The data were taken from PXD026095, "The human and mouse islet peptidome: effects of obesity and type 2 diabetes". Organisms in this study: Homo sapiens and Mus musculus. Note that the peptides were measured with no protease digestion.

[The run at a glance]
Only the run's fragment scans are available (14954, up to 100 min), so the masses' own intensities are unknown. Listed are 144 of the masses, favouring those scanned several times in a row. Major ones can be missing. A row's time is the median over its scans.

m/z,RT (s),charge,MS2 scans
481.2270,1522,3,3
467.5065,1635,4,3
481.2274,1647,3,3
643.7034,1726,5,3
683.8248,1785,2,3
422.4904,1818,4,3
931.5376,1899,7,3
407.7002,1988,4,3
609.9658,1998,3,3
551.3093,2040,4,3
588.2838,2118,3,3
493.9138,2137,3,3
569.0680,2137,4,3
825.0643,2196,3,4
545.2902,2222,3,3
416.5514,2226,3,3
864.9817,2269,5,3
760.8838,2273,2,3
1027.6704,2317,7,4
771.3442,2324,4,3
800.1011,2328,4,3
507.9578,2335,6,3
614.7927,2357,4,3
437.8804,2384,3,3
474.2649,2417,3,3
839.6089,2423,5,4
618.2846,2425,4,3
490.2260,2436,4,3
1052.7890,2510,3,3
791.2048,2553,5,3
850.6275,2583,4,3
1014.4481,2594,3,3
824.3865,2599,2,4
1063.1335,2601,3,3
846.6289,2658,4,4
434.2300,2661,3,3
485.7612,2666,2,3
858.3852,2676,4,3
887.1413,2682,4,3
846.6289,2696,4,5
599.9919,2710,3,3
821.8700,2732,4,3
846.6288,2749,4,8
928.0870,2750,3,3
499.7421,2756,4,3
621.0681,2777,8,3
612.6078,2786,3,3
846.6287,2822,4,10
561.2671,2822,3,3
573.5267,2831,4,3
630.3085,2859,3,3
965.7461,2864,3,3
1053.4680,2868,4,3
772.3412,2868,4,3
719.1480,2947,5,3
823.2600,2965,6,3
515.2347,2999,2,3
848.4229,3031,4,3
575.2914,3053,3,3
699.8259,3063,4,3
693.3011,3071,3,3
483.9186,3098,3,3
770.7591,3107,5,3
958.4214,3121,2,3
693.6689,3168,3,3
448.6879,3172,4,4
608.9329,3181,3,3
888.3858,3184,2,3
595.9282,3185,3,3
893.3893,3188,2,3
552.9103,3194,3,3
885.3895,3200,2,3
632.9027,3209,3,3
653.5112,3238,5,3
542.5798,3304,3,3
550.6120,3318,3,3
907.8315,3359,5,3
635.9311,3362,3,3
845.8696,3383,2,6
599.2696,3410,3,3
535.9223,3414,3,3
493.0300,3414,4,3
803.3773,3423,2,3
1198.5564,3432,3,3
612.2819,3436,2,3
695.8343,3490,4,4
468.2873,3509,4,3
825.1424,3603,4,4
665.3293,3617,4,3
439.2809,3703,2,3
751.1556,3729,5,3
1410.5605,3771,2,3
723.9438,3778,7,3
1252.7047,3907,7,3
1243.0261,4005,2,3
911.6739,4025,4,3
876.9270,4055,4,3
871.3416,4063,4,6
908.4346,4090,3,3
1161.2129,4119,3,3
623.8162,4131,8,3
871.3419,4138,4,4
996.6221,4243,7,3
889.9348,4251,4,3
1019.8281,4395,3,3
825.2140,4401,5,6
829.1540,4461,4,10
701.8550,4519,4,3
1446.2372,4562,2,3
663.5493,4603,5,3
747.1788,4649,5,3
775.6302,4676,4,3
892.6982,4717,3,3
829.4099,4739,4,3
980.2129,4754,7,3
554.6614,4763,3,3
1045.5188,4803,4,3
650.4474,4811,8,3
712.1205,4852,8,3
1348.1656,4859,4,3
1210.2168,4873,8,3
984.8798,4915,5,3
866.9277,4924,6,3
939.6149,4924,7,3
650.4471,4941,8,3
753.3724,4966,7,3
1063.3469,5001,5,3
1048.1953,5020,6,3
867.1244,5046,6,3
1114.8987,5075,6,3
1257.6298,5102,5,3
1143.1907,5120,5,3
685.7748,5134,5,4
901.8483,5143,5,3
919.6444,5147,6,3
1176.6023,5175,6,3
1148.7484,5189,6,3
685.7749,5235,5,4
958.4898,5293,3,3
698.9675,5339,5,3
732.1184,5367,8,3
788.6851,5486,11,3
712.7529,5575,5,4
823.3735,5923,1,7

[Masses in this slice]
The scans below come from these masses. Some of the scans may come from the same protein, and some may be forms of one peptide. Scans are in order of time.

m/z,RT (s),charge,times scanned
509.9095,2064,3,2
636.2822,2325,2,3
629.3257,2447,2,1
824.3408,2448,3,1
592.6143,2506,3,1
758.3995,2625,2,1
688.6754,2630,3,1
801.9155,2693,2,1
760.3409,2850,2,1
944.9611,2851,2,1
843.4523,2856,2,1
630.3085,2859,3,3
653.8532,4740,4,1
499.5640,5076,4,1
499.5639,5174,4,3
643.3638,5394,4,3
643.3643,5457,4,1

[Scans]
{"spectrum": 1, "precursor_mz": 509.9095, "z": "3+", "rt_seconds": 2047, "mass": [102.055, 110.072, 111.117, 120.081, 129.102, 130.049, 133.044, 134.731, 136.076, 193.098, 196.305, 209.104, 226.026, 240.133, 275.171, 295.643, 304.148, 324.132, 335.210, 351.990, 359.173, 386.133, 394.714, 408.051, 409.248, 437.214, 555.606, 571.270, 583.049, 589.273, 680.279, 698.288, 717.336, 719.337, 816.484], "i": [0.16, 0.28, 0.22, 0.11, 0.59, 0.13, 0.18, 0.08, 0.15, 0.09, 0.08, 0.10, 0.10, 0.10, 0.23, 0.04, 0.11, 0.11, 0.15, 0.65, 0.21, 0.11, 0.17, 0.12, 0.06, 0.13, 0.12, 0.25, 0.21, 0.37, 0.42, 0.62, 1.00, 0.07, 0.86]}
Ranking: {"HADIC(+57.02)TLPDTEKQ": 0.99}
From: Albumin (ALB, P02769, Bos taurus), a common contaminant
Annotation:
| m/z | ion |
|---|---|
| 102.055 | imm(E) |
| 110.072 | imm(H) |
| 130.049 | y1-NH3 |
| 133.044 | imm(C(cam)) |
| 209.104 | b2 |
| 275.171 | y2 |
| 324.132 | b3 |
| 359.173 | y6^2 |
| 437.214 | b4 |
| 571.270 | PDTEK internal |
| 680.279 | b6-H2O |
| 698.288 | b6 |
| 717.336 | y6 |

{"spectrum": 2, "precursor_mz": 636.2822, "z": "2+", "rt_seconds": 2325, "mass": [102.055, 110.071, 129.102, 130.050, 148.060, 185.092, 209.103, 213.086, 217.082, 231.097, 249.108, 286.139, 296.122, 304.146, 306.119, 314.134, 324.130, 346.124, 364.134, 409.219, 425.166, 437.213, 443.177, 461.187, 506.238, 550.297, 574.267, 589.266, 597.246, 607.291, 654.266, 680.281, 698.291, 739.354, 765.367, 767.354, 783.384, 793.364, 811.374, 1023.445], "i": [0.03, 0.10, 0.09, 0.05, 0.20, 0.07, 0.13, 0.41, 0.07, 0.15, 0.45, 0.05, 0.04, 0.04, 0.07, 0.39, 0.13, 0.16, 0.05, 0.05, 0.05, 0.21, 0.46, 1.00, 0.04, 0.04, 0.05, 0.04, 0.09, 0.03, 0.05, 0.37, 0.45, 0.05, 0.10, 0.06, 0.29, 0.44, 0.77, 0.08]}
Relative to scan 1, this peptide measures about 256.16 Da lighter. Recurring here: that scan's b2, b3, b4 and b6. Moved by the same mass: that scan's y6 to 461.187 (y4 here).
Ranking: {"HADIC(+57.02)TLPDTE": 0.99}
From: Albumin (ALB, P02769, Bos taurus), a common contaminant
Annotation:
| m/z | ion |
|---|---|
| 102.055 | imm(E) |
| 110.071 | imm(H) |
| 130.050 | y1-H2O |
| 148.060 | y1 |
| 185.092 | PD-CO internal |
| 209.103 | b2 |
| 213.086 | PD internal |
| 217.082 | DT internal |
| 231.097 | y2-H2O |
| 249.108 | y2 |
| 296.122 | PDT-H2O internal |
| 306.119 | b3-H2O |
| 314.134 | PDT internal |
| 324.130 | b3 |
| 346.124 | y3-H2O |
| 364.134 | y3 |
| 409.219 | a4 |
| 437.213 | b4 |
| 443.177 | y4-H2O |
| 461.187 | y4 |
| 574.267 | y5 |
| 597.246 | b5 |
| 680.281 | b6-H2O |
| 698.291 | b6 |
| 783.384 | a7 |
| 793.364 | b7-H2O |
| 811.374 | b7 |
| 1023.445 | b9 |

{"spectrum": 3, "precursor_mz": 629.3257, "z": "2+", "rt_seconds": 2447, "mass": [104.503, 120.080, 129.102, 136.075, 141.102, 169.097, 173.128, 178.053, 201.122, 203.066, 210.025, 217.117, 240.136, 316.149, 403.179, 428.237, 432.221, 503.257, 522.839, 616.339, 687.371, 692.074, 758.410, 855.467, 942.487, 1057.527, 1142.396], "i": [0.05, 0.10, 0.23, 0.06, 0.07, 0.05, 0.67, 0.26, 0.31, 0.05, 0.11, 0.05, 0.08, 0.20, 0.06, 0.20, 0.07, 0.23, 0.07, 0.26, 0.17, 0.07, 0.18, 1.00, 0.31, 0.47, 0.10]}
Ranking: {"SLDSPAALAERGA": 0.99}
From: Corticoliberin (CRH, P06850, Homo sapiens)
Annotation:
| m/z | ion |
|---|---|
| 141.102 | PA-CO internal |
| 169.097 | PA internal |
| 173.128 | a2 |
| 201.122 | b2 |
| 203.066 | DS internal |
| 316.149 | b3 |
| 403.179 | b4 |
| 428.237 | y9^2 |
| 432.221 | y4 |
| 503.257 | y5 |
| 616.339 | y6 |
| 687.371 | y7 |
| 758.410 | y8 |
| 855.467 | y9 |
| 942.487 | y10 |
| 1057.527 | y11 |

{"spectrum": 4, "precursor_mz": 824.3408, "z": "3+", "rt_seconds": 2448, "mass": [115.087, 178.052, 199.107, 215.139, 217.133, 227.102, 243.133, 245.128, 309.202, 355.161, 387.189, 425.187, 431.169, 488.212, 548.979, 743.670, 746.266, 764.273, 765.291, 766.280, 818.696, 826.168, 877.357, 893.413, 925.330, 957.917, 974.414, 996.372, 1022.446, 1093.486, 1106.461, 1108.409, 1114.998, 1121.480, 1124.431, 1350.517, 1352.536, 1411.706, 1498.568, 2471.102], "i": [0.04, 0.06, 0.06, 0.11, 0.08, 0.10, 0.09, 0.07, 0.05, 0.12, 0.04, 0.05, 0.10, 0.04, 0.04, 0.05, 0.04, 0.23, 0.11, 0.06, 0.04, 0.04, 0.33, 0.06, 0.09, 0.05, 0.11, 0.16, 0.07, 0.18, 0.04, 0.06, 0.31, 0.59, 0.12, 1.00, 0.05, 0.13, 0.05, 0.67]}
Ranking: {"TARC(+57.02)C(+57.02)DLPFPEQAC(+57.02)C(+57.02)AEEEK": 0.90}
From: Extracellular matrix protein 1 (ECM1, Q16610, Homo sapiens)
Annotation:
| m/z | ion |
|---|---|
| 199.107 | PE-CO internal |
| 217.133 | PF-CO internal |
| 227.102 | PE internal |
| 245.128 | PF internal |
| 355.161 | PEQ internal |
| 387.189 | y3-H2O |
| 746.266 | b6-H2O |
| 764.273 | b6 |
| 765.291 | y6 |
| 877.357 | b7 |
| 925.330 | y7 |
| 974.414 | b8 |
| 996.372 | y8 |
| 1093.486 | a9 |
| 1121.480 | b9 |
| 1124.431 | y9 |
| 1350.517 | y11 |

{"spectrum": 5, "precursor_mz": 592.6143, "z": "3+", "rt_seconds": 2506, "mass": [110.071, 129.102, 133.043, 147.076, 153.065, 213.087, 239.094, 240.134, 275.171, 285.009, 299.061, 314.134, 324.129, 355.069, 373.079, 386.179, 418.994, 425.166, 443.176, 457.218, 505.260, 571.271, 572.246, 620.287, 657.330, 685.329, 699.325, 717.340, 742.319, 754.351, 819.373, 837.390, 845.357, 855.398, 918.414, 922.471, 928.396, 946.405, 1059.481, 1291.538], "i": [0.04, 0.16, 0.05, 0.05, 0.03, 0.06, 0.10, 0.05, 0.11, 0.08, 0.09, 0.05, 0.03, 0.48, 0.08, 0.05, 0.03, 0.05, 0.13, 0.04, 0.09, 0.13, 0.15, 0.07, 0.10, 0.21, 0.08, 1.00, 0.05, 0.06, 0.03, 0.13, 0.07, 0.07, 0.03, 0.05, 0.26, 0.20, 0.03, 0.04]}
Against scan 1, the neutral mass is about 248.11 Da heavier. Recurring here: scan 1's y2 and y6. Shifted by that mass: scan 1's b2 to 457.218 (b4 here), b3 to 572.246 (b5 here), b4 to 685.329 (b6 here), b6 to 946.405 (b8 here).
Ranking: {"TFHADIC(+57.02)TLPDTEKQ": 0.99}
From: Albumin (ALB, P02769, Bos taurus), a common contaminant
Annotation:
| m/z | ion |
|---|---|
| 110.071 | imm(H) |
| 133.043 | imm(C(cam)) |
| 147.076 | y1 |
| 213.087 | PD internal |
| 275.171 | y2 |
| 314.134 | PDT internal |
| 324.129 | HAD internal |
| 386.179 | b3 |
| 443.176 | PDTE internal |
| 457.218 | b4 |
| 505.260 | y4 |
| 571.271 | PDTEK internal |
| 572.246 | b5 |
| 620.287 | y5 |
| 657.330 | a6 |
| 685.329 | b6 |
| 699.325 | y6-H2O |
| 717.340 | y6 |
| 845.357 | b7 |
| 918.414 | a8 |
| 928.396 | b8-H2O |
| 946.405 | b8 |
| 1059.481 | b9 |

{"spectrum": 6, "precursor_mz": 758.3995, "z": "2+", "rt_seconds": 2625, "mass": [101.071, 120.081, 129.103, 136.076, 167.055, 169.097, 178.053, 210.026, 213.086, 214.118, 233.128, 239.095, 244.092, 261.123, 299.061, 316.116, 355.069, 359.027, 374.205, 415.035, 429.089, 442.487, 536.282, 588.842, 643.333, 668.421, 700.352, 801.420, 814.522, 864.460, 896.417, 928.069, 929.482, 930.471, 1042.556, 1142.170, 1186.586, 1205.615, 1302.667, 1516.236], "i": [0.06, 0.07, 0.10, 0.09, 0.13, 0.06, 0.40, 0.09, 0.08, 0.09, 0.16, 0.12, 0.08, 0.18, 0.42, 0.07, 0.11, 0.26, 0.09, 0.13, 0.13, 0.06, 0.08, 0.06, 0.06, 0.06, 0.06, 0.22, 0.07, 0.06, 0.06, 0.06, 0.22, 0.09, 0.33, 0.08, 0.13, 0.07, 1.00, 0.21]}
Ranking: {"VNPYLQGQRLDNV": 0.90}
From: Neuroendocrine protein 7B2 (SCG5, P05408, Homo sapiens)
Annotation:
| m/z | ion |
|---|---|
| 101.071 | imm(Q) |
| 136.076 | imm(Y) |
| 214.118 | b2 |
| 374.205 | PYL internal |
| 643.333 | y11-NH3^2 |
| 700.352 | y12-NH3^2 |
| 801.420 | y7 |
| 929.482 | y8 |
| 1042.556 | y9 |
| 1205.615 | y10 |
| 1302.667 | y11 |

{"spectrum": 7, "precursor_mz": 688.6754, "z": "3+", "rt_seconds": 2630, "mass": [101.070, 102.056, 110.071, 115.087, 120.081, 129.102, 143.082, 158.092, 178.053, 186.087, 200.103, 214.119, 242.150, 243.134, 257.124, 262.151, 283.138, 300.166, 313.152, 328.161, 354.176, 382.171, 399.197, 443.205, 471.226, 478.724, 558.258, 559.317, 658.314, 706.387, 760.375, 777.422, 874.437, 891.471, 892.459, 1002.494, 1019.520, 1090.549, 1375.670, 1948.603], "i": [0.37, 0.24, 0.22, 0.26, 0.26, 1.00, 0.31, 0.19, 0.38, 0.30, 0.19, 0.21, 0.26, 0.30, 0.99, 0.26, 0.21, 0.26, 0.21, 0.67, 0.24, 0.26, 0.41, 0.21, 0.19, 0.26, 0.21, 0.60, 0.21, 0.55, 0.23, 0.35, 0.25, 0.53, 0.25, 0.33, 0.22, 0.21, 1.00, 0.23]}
Ranking: {"AANAASTAASSAAQNAFKGNQI": 0.99}
From: Secretory carrier-associated membrane protein 1 (SCAMP1, O15126, Homo sapiens)
Annotation:
| m/z | ion |
|---|---|
| 101.070 | imm(Q) |
| 115.087 | a2 |
| 120.081 | imm(F) |
| 143.082 | b2 |
| 158.092 | AN-CO internal |
| 186.087 | AN internal |
| 200.103 | AQ internal |
| 242.150 | y2-H2O |
| 243.134 | y2-NH3 |
| 257.124 | b3 |
| 300.166 | a4 |
| 328.161 | b4 |
| 382.171 | b5-NH3 |
| 399.197 | b5 |
| 559.317 | y5 |
| 658.314 | b8 |
| 706.387 | y6 |
| 777.422 | y7 |
| 874.437 | y8-NH3 |
| 891.471 | y8 |
| 1002.494 | y9-NH3 |
| 1019.520 | y9 |
| 1090.549 | y10 |

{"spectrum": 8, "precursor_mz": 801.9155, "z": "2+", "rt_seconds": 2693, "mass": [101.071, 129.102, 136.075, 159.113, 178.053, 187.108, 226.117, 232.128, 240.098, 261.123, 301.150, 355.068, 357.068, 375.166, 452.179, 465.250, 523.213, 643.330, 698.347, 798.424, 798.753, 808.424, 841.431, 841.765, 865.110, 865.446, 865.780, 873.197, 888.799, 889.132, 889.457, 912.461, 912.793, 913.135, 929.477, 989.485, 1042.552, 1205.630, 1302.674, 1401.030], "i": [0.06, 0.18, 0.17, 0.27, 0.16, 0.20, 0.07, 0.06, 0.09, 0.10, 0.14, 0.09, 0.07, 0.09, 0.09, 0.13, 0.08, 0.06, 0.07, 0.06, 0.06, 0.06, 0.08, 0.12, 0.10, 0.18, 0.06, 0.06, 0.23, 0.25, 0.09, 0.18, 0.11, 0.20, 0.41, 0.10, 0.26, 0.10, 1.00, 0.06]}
Compared with scan 6, this peptide measures about 87.03 Da heavier. Recurring here: that scan's y8, y9, y10 and y11. Shifted by that mass: scan 6's b2 to 301.150 (b3 here).
Ranking: {"SVNPYLQGQRLDNV": 0.90}
From: Neuroendocrine protein 7B2 (SCG5, P05408, Homo sapiens)
Annotation:
| m/z | ion |
|---|---|
| 101.071 | imm(Q) |
| 136.075 | imm(Y) |
| 159.113 | a2 |
| 187.108 | b2 |
| 232.128 | y2 |
| 261.123 | PY internal |
| 301.150 | b3 |
| 375.166 | NPY internal |
| 465.250 | y8^2 |
| 643.330 | y11-NH3^2 |
| 841.431 | b8-H2O |
| 912.461 | y8-NH3 |
| 929.477 | y8 |
| 1042.552 | y9 |
| 1205.630 | y10 |
| 1302.674 | y11 |

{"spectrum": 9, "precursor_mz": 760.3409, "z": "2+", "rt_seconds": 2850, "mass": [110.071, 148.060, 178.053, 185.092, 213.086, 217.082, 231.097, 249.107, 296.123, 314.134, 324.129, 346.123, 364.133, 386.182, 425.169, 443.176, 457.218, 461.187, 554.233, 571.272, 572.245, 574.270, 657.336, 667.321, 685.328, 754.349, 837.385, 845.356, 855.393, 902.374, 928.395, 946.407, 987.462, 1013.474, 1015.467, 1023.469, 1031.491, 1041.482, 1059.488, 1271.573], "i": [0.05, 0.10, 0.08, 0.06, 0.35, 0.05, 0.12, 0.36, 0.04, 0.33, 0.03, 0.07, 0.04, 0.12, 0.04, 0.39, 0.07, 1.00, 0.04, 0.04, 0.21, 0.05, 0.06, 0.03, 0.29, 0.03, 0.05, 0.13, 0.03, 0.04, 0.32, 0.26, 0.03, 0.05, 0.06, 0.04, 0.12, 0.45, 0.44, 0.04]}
Relative to scan 2, this peptide measures about 248.12 Da heavier. Shared peaks include scan 2's y1, y2, y3, y4 and y5. Shifted by that mass: scan 2's b2 to 457.218 (b4 here), b3 to 572.245 (b5 here), b4 to 685.328 (b6 here), b5 to 845.356 (b7 here), b6 to 946.407 (b8 here).
Ranking: {"TFHADIC(+57.02)TLPDTE": 0.99}
From: Albumin (ALB, P02769, Bos taurus), a common contaminant
Annotation:
| m/z | ion |
|---|---|
| 110.071 | imm(H) |
| 148.060 | y1 |
| 185.092 | PD-CO internal |
| 213.086 | PD internal |
| 217.082 | DT internal |
| 231.097 | y2-H2O |
| 249.107 | y2 |
| 296.123 | PDT-H2O internal |
| 314.134 | PDT internal |
| 324.129 | HAD internal |
| 346.123 | y3-H2O |
| 364.133 | y3 |
| 386.182 | b3 |
| 443.176 | y4-H2O |
| 457.218 | b4 |
| 461.187 | y4 |
| 554.233 | b5-H2O |
| 572.245 | b5 |
| 574.270 | y5 |
| 657.336 | a6 |
| 667.321 | b6-H2O |
| 685.328 | b6 |
| 845.356 | b7 |
| 928.395 | b8-H2O |
| 946.407 | b8 |
| 1031.491 | a9 |
| 1041.482 | b9-H2O |
| 1059.488 | b9 |
| 1271.573 | b11 |

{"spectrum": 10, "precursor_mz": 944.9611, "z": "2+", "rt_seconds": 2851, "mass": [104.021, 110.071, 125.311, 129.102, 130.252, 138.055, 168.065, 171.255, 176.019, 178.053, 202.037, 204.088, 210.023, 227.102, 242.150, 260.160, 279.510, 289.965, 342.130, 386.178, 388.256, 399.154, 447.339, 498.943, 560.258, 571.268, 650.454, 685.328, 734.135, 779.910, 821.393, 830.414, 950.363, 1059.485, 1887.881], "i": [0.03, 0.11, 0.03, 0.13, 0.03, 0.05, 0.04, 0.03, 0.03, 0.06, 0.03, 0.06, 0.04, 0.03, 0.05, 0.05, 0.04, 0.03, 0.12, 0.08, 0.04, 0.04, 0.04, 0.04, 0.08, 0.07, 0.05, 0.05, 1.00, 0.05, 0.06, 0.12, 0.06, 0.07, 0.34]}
Relative to scan 5, the neutral mass is about 113.09 Da heavier. Recurring here: scan 5's b3, b6 and b9. Moved by the same mass: scan 5's y1 to 260.160 (y2 here), y2 to 388.256 (y3 here), y6 to 830.414 (y7 here).
Ranking: {"TFHADIC(+57.02)TLPDTEKQI": 0.90}
From: Albumin (ALB, P02769, Bos taurus), a common contaminant
Annotation:
| m/z | ion |
|---|---|
| 110.071 | imm(H) |
| 242.150 | y2-H2O |
| 260.160 | y2 |
| 386.178 | b3 |
| 388.256 | y3 |
| 685.328 | b6 |
| 830.414 | y7 |
| 1059.485 | b9 |

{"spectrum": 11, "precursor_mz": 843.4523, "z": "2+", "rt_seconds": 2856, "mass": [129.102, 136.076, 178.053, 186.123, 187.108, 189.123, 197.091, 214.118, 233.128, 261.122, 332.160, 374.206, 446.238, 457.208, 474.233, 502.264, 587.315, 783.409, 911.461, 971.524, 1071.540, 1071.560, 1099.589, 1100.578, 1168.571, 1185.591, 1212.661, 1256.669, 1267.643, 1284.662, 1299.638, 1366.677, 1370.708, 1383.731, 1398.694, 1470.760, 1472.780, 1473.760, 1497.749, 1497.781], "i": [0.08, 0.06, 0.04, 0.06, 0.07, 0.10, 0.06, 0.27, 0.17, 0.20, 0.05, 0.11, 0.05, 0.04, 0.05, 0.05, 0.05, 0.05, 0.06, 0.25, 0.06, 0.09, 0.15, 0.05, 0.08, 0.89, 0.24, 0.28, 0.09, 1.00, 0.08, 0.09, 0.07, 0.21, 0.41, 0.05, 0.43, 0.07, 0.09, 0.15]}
Compared with scan 6, this peptide measures about 170.11 Da heavier. Shared peaks include that scan's b2. Moved by the same mass: that scan's y7 to 971.524 (y9 here), y8 to 1099.589 (y10 here), y9 to 1212.661 (y11 here), y11 to 1472.780 (y13 here).
Ranking: {"VNPYLQGQRLDNVVA": 0.99}
From: Neuroendocrine protein 7B2 (SCG5, P05408, Homo sapiens)
Annotation:
| m/z | ion |
|---|---|
| 136.076 | imm(Y) |
| 186.123 | a2 |
| 189.123 | y2 |
| 197.091 | b2-NH3 |
| 214.118 | b2 |
| 233.128 | PY-CO internal |
| 261.122 | PY internal |
| 374.206 | PYL internal |
| 446.238 | a4 |
| 457.208 | b4-NH3 |
| 474.233 | b4 |
| 502.264 | PYLQ internal |
| 587.315 | b5 |
| 971.524 | y9 |
| 1099.589 | y10 |
| 1212.661 | y11 |
| 1256.669 | a11 |
| 1267.643 | b11-NH3 |
| 1284.662 | b11 |
| 1370.708 | a12 |
| 1398.694 | b12 |
| 1472.780 | y13 |
| 1497.781 | b13 |

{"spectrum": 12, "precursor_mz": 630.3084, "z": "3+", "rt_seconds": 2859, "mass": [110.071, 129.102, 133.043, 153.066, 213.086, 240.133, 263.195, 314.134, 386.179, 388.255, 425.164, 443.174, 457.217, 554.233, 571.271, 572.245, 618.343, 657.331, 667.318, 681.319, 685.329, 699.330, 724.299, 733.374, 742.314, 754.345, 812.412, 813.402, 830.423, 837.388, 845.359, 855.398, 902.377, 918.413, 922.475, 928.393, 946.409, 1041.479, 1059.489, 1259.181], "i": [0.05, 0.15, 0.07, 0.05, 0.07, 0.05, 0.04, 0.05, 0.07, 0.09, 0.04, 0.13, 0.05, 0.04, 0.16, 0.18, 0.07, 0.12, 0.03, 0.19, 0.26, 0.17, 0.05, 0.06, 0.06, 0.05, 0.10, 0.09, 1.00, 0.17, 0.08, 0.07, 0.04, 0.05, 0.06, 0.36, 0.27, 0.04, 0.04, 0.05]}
Same neutral mass as scan 10, at another charge and at about the same time. Shared peaks include scan 10's b3, b6, b9, y3 and y7.
Ranking: {"TFHADIC(+57.02)TLPDTEKQI": 0.99}
From: Albumin (ALB, P02769, Bos taurus), a common contaminant
Annotation:
| m/z | ion |
|---|---|
| 110.071 | imm(H) |
| 133.043 | imm(C(cam)) |
| 213.086 | PD internal |
| 314.134 | PDT internal |
| 386.179 | b3 |
| 388.255 | y3 |
| 443.174 | PDTE internal |
| 457.217 | b4 |
| 554.233 | b5-H2O |
| 571.271 | PDTEK internal |
| 572.245 | b5 |
| 618.343 | y5 |
| 657.331 | a6 |
| 667.318 | b6-H2O |
| 685.329 | b6 |
| 699.330 | PDTEKQ internal |
| 733.374 | y6 |
| 812.412 | y7-H2O |
| 813.402 | y7-NH3 |
| 830.423 | y7 |
| 845.359 | b7 |
| 918.413 | a8 |
| 928.393 | b8-H2O |
| 946.409 | b8 |
| 1041.479 | b9-H2O |
| 1059.489 | b9 |

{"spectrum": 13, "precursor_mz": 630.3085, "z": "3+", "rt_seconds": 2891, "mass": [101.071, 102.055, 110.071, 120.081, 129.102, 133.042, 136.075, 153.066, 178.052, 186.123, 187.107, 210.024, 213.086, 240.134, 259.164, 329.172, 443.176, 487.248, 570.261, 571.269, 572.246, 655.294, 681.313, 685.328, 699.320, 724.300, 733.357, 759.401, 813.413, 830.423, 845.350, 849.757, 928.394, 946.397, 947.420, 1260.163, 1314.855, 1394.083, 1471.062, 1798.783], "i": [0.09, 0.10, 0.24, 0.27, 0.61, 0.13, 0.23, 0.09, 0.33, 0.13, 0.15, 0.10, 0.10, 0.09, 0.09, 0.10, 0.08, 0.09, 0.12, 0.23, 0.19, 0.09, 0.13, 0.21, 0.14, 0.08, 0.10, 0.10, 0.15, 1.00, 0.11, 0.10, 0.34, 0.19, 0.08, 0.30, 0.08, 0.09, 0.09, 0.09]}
The same precursor as scan 12. Recurring here: scan 12's b5, b6, b7, b8 and y7.
Ranking: {"TFHADIC(+57.02)TLPDTEKQI": 0.90}
From: Albumin (ALB, P02769, Bos taurus), a common contaminant
Annotation:
| m/z | ion |
|---|---|
| 101.071 | imm(Q) |
| 102.055 | imm(E) |
| 110.071 | imm(H) |
| 120.081 | imm(F) |
| 133.042 | imm(C(cam)) |
| 443.176 | PDTE internal |
| 487.248 | TEKQ internal |
| 571.269 | PDTEK internal |
| 572.246 | b5 |
| 685.328 | b6 |
| 830.423 | y7 |
| 845.350 | b7 |
| 928.394 | b8-H2O |
| 946.397 | b8 |

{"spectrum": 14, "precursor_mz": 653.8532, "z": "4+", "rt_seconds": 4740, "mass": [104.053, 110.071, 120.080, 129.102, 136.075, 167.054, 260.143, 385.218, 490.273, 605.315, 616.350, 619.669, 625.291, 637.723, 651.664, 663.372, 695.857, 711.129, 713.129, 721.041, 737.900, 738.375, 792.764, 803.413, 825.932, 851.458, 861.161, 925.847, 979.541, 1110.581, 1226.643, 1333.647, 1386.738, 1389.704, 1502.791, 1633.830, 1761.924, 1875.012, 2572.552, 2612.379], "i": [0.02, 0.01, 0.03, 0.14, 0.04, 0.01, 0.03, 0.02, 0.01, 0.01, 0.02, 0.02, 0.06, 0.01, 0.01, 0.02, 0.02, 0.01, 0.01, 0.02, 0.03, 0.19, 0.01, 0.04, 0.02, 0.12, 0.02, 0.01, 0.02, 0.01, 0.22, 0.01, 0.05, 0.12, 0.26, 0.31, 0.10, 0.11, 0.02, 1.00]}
Ranking: {"RLDLAGRDLTDYLMKILTERGY": 0.90}
From: Actin, cytoplasmic 2 (ACTG1, P63261, Homo sapiens) (or a close relative)
Annotation:
| m/z | ion |
|---|---|
| 104.053 | imm(M) |
| 136.075 | imm(Y) |
| 260.143 | MK internal |
| 385.218 | b3 |
| 605.315 | b11-NH3^2 |
| 625.291 | y5 |
| 663.372 | b17^3 |
| 738.375 | y6 |
| 851.458 | y7 |
| 1226.643 | b11 |
| 1386.738 | y11 |
| 1389.704 | b12 |
| 1502.791 | b13 |
| 1633.830 | b14 |
| 1761.924 | b15 |
| 1875.012 | b16 |
| 2612.379 | precursor |

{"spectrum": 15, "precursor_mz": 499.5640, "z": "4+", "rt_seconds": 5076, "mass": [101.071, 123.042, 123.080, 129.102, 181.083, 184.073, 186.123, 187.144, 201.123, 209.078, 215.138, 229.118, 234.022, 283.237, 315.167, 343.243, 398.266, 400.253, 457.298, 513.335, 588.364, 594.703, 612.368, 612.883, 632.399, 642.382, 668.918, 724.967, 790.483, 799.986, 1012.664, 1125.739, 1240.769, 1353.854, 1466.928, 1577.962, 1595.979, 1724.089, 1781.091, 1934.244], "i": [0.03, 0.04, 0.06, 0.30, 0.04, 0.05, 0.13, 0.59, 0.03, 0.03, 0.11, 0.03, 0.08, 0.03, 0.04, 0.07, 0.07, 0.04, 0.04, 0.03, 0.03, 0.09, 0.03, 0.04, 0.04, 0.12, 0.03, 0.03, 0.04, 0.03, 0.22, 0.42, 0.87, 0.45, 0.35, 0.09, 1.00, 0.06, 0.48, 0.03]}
Ranking: {"TIGKEIIDLVLDRIRKL": 0.99}
From: Tubulin alpha-1A chain (TUBA1A, Q71U36, Homo sapiens) (or a close relative)
Annotation:
| m/z | ion |
|---|---|
| 186.123 | GK internal |
| 187.144 | a2 |
| 201.123 | ID-CO internal |
| 215.138 | b2 |
| 229.118 | ID internal |
| 315.167 | GKE internal |
| 343.243 | y5^2 |
| 400.253 | b4 |
| 457.298 | y7^2 |
| 612.368 | y10-NH3^2 |
| 642.382 | b6 |
| 668.918 | y11-NH3^2 |
| 724.967 | y12-H2O^2 |
| 790.483 | b14^2 |
| 1012.664 | y8 |
| 1125.739 | y9 |
| 1240.769 | y10 |
| 1353.854 | y11 |
| 1466.928 | y12 |
| 1577.962 | y13-H2O |
| 1595.979 | y13 |
| 1724.089 | y14 |
| 1781.091 | y15 |

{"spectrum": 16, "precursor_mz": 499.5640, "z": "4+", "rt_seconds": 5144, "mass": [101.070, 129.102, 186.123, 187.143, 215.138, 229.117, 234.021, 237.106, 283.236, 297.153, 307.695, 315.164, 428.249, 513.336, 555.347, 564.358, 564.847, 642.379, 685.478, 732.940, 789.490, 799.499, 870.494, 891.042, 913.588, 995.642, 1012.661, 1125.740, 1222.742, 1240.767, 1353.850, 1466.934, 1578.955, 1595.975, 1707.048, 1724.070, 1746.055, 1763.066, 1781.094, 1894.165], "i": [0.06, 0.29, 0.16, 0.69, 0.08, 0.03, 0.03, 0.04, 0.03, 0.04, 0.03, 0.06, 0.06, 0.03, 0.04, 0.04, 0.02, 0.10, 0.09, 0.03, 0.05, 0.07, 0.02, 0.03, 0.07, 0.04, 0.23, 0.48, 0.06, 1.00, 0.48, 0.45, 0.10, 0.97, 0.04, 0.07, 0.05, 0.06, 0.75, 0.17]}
Same precursor as scan 15. The peaks in common include scan 15's y8, y9, y10, y11, y12, y13, y14 and y15.
Ranking: {"TIGKEIIDLVLDRIRKL": 0.99}
From: Tubulin alpha-1A chain (TUBA1A, Q71U36, Homo sapiens) (or a close relative)
Annotation:
| m/z | ion |
|---|---|
| 186.123 | GK internal |
| 187.143 | a2 |
| 215.138 | b2 |
| 229.117 | ID internal |
| 297.153 | GKE-H2O internal |
| 315.164 | GKE internal |
| 428.249 | IGKE internal |
| 642.379 | b6 |
| 685.478 | y5 |
| 789.490 | y13-H2O^2 |
| 870.494 | b8 |
| 891.042 | y15^2 |
| 913.588 | y7 |
| 1012.661 | y8 |
| 1125.740 | y9 |
| 1240.767 | y10 |
| 1353.850 | y11 |
| 1466.934 | y12 |
| 1578.955 | y13-NH3 |
| 1595.975 | y13 |
| 1707.048 | y14-NH3 |
| 1724.070 | y14 |
| 1763.066 | y15-H2O |
| 1781.094 | y15 |
| 1894.165 | y16 |

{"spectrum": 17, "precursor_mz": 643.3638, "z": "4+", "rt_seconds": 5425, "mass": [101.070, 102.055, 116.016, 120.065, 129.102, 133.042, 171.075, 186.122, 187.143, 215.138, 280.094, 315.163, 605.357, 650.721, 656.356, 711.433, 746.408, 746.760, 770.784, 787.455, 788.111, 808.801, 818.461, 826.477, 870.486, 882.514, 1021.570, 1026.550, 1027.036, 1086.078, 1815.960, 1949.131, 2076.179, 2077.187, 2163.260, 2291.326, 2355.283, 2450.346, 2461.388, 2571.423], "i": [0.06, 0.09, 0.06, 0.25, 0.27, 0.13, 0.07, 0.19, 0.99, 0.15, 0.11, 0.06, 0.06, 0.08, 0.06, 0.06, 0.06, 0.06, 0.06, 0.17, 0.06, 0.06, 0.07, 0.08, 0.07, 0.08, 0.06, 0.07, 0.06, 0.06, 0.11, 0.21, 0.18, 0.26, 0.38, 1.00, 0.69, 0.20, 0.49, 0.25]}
Compared with scan 16, the neutral mass is about 575.20 Da heavier. Recurring here: scan 16's b2 and b8. Shifted by that mass: scan 16's y10 to 1815.960 (y15 here).
Ranking: {"TIGKEIIDLVLDRIRKLADQC(+57.02)T": 0.90}
From: Tubulin alpha-1A chain (TUBA1A, Q71U36, Homo sapiens) (or a close relative)
Annotation:
| m/z | ion |
|---|---|
| 101.070 | imm(Q) |
| 102.055 | y1-H2O |
| 120.065 | y1 |
| 133.042 | imm(C(cam)) |
| 186.122 | GK internal |
| 187.143 | a2 |
| 215.138 | b2 |
| 280.094 | y2 |
| 315.163 | GKE internal |
| 870.486 | b8 |
| 1021.570 | y17^2 |
| 1086.078 | y18^2 |
| 1815.960 | y15 |
| 2163.260 | b19 |
| 2291.326 | b20 |

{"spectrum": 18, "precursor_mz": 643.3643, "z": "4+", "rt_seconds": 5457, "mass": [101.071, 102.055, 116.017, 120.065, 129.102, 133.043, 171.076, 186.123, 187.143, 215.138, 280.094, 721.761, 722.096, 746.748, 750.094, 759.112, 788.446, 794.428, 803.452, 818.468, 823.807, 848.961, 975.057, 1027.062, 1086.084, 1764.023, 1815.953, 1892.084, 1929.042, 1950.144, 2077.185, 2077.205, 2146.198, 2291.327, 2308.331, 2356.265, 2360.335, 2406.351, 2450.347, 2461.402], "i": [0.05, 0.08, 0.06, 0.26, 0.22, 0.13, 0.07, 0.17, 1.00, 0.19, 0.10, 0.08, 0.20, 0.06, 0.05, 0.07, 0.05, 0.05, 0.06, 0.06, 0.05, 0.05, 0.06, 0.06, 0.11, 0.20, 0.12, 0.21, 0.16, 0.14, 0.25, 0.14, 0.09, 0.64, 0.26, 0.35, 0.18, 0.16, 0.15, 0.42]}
Same precursor as scan 17. Recurring here: scan 17's b2, b20, y1, y2, y15 and y18^2.
Ranking: {"TIGKEIIDLVLDRIRKLADQC(+57.02)T": 0.90}
From: Tubulin alpha-1A chain (TUBA1A, Q71U36, Homo sapiens) (or a close relative)
Annotation:
| m/z | ion |
|---|---|
| 101.071 | imm(Q) |
| 102.055 | y1-H2O |
| 120.065 | y1 |
| 133.043 | imm(C(cam)) |
| 186.123 | GK internal |
| 187.143 | a2 |
| 215.138 | b2 |
| 280.094 | y2 |
| 721.761 | b19^3 |
| 722.096 | b19^3 isotope |
| 794.428 | y13^2 |
| 823.807 | y21^3 |
| 1086.084 | y18^2 |
| 1815.953 | y15 |
| 1929.042 | y16 |
| 2291.327 | b20 |
| 2356.265 | y20 |

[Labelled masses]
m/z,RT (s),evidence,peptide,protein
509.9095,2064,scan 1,HADIC(+57.02)TLPDTEKQ,"ALB of Bos taurus, a contaminant"
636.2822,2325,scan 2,HADIC(+57.02)TLPDTE,"ALB of Bos taurus, a contaminant"
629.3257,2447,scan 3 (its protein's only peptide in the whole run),SLDSPAALAERGA,CRH (rests on one peptide)
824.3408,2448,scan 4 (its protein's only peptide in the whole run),TARC(+57.02)C(+57.02)DLPFPEQAC(+57.02)C(+57.02)AEEEK,ECM1 (rests on one peptide)
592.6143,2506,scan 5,TFHADIC(+57.02)TLPDTEKQ,"ALB of Bos taurus, a contaminant"
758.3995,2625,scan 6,VNPYLQGQRLDNV,SCG5
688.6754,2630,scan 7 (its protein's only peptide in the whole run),AANAASTAASSAAQNAFKGNQI,SCAMP1 (rests on one peptide)
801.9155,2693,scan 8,SVNPYLQGQRLDNV,SCG5
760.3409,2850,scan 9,TFHADIC(+57.02)TLPDTE,"ALB of Bos taurus, a contaminant"
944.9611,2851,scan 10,TFHADIC(+57.02)TLPDTEKQI,"ALB of Bos taurus, a contaminant"
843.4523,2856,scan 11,VNPYLQGQRLDNVVA,SCG5
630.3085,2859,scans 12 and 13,TFHADIC(+57.02)TLPDTEKQI,"ALB of Bos taurus, a contaminant"
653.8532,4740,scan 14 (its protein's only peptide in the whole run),RLDLAGRDLTDYLMKILTERGY,ACTG1 (or a close relative) (rests on one peptide)
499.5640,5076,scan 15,TIGKEIIDLVLDRIRKL,TUBA1A (or a close relative)
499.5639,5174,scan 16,TIGKEIIDLVLDRIRKL,TUBA1A (or a close relative)
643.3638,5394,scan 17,TIGKEIIDLVLDRIRKLADQC(+57.02)T,TUBA1A (or a close relative)
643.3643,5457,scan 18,TIGKEIIDLVLDRIRKLADQC(+57.02)T,TUBA1A (or a close relative)

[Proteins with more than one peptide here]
- Scans 1, 2, 5, 9, 10, 12 and 13: 5 peptides of Albumin (ALB, P02769, Bos taurus), a common contaminant. These scans cover residues 531-546 of its 607 residues.
- Scans 6, 8 and 11: 3 peptides of Neuroendocrine protein 7B2 (SCG5, P05408, Homo sapiens). These scans cover residues 182-197 of its 212 residues.
- Scans 15, 16, 17 and 18: 2 peptides of Tubulin alpha-1A chain (TUBA1A, Q71U36, Homo sapiens). These scans cover residues 109-130 of its 451 residues. Each could also come from a close relative.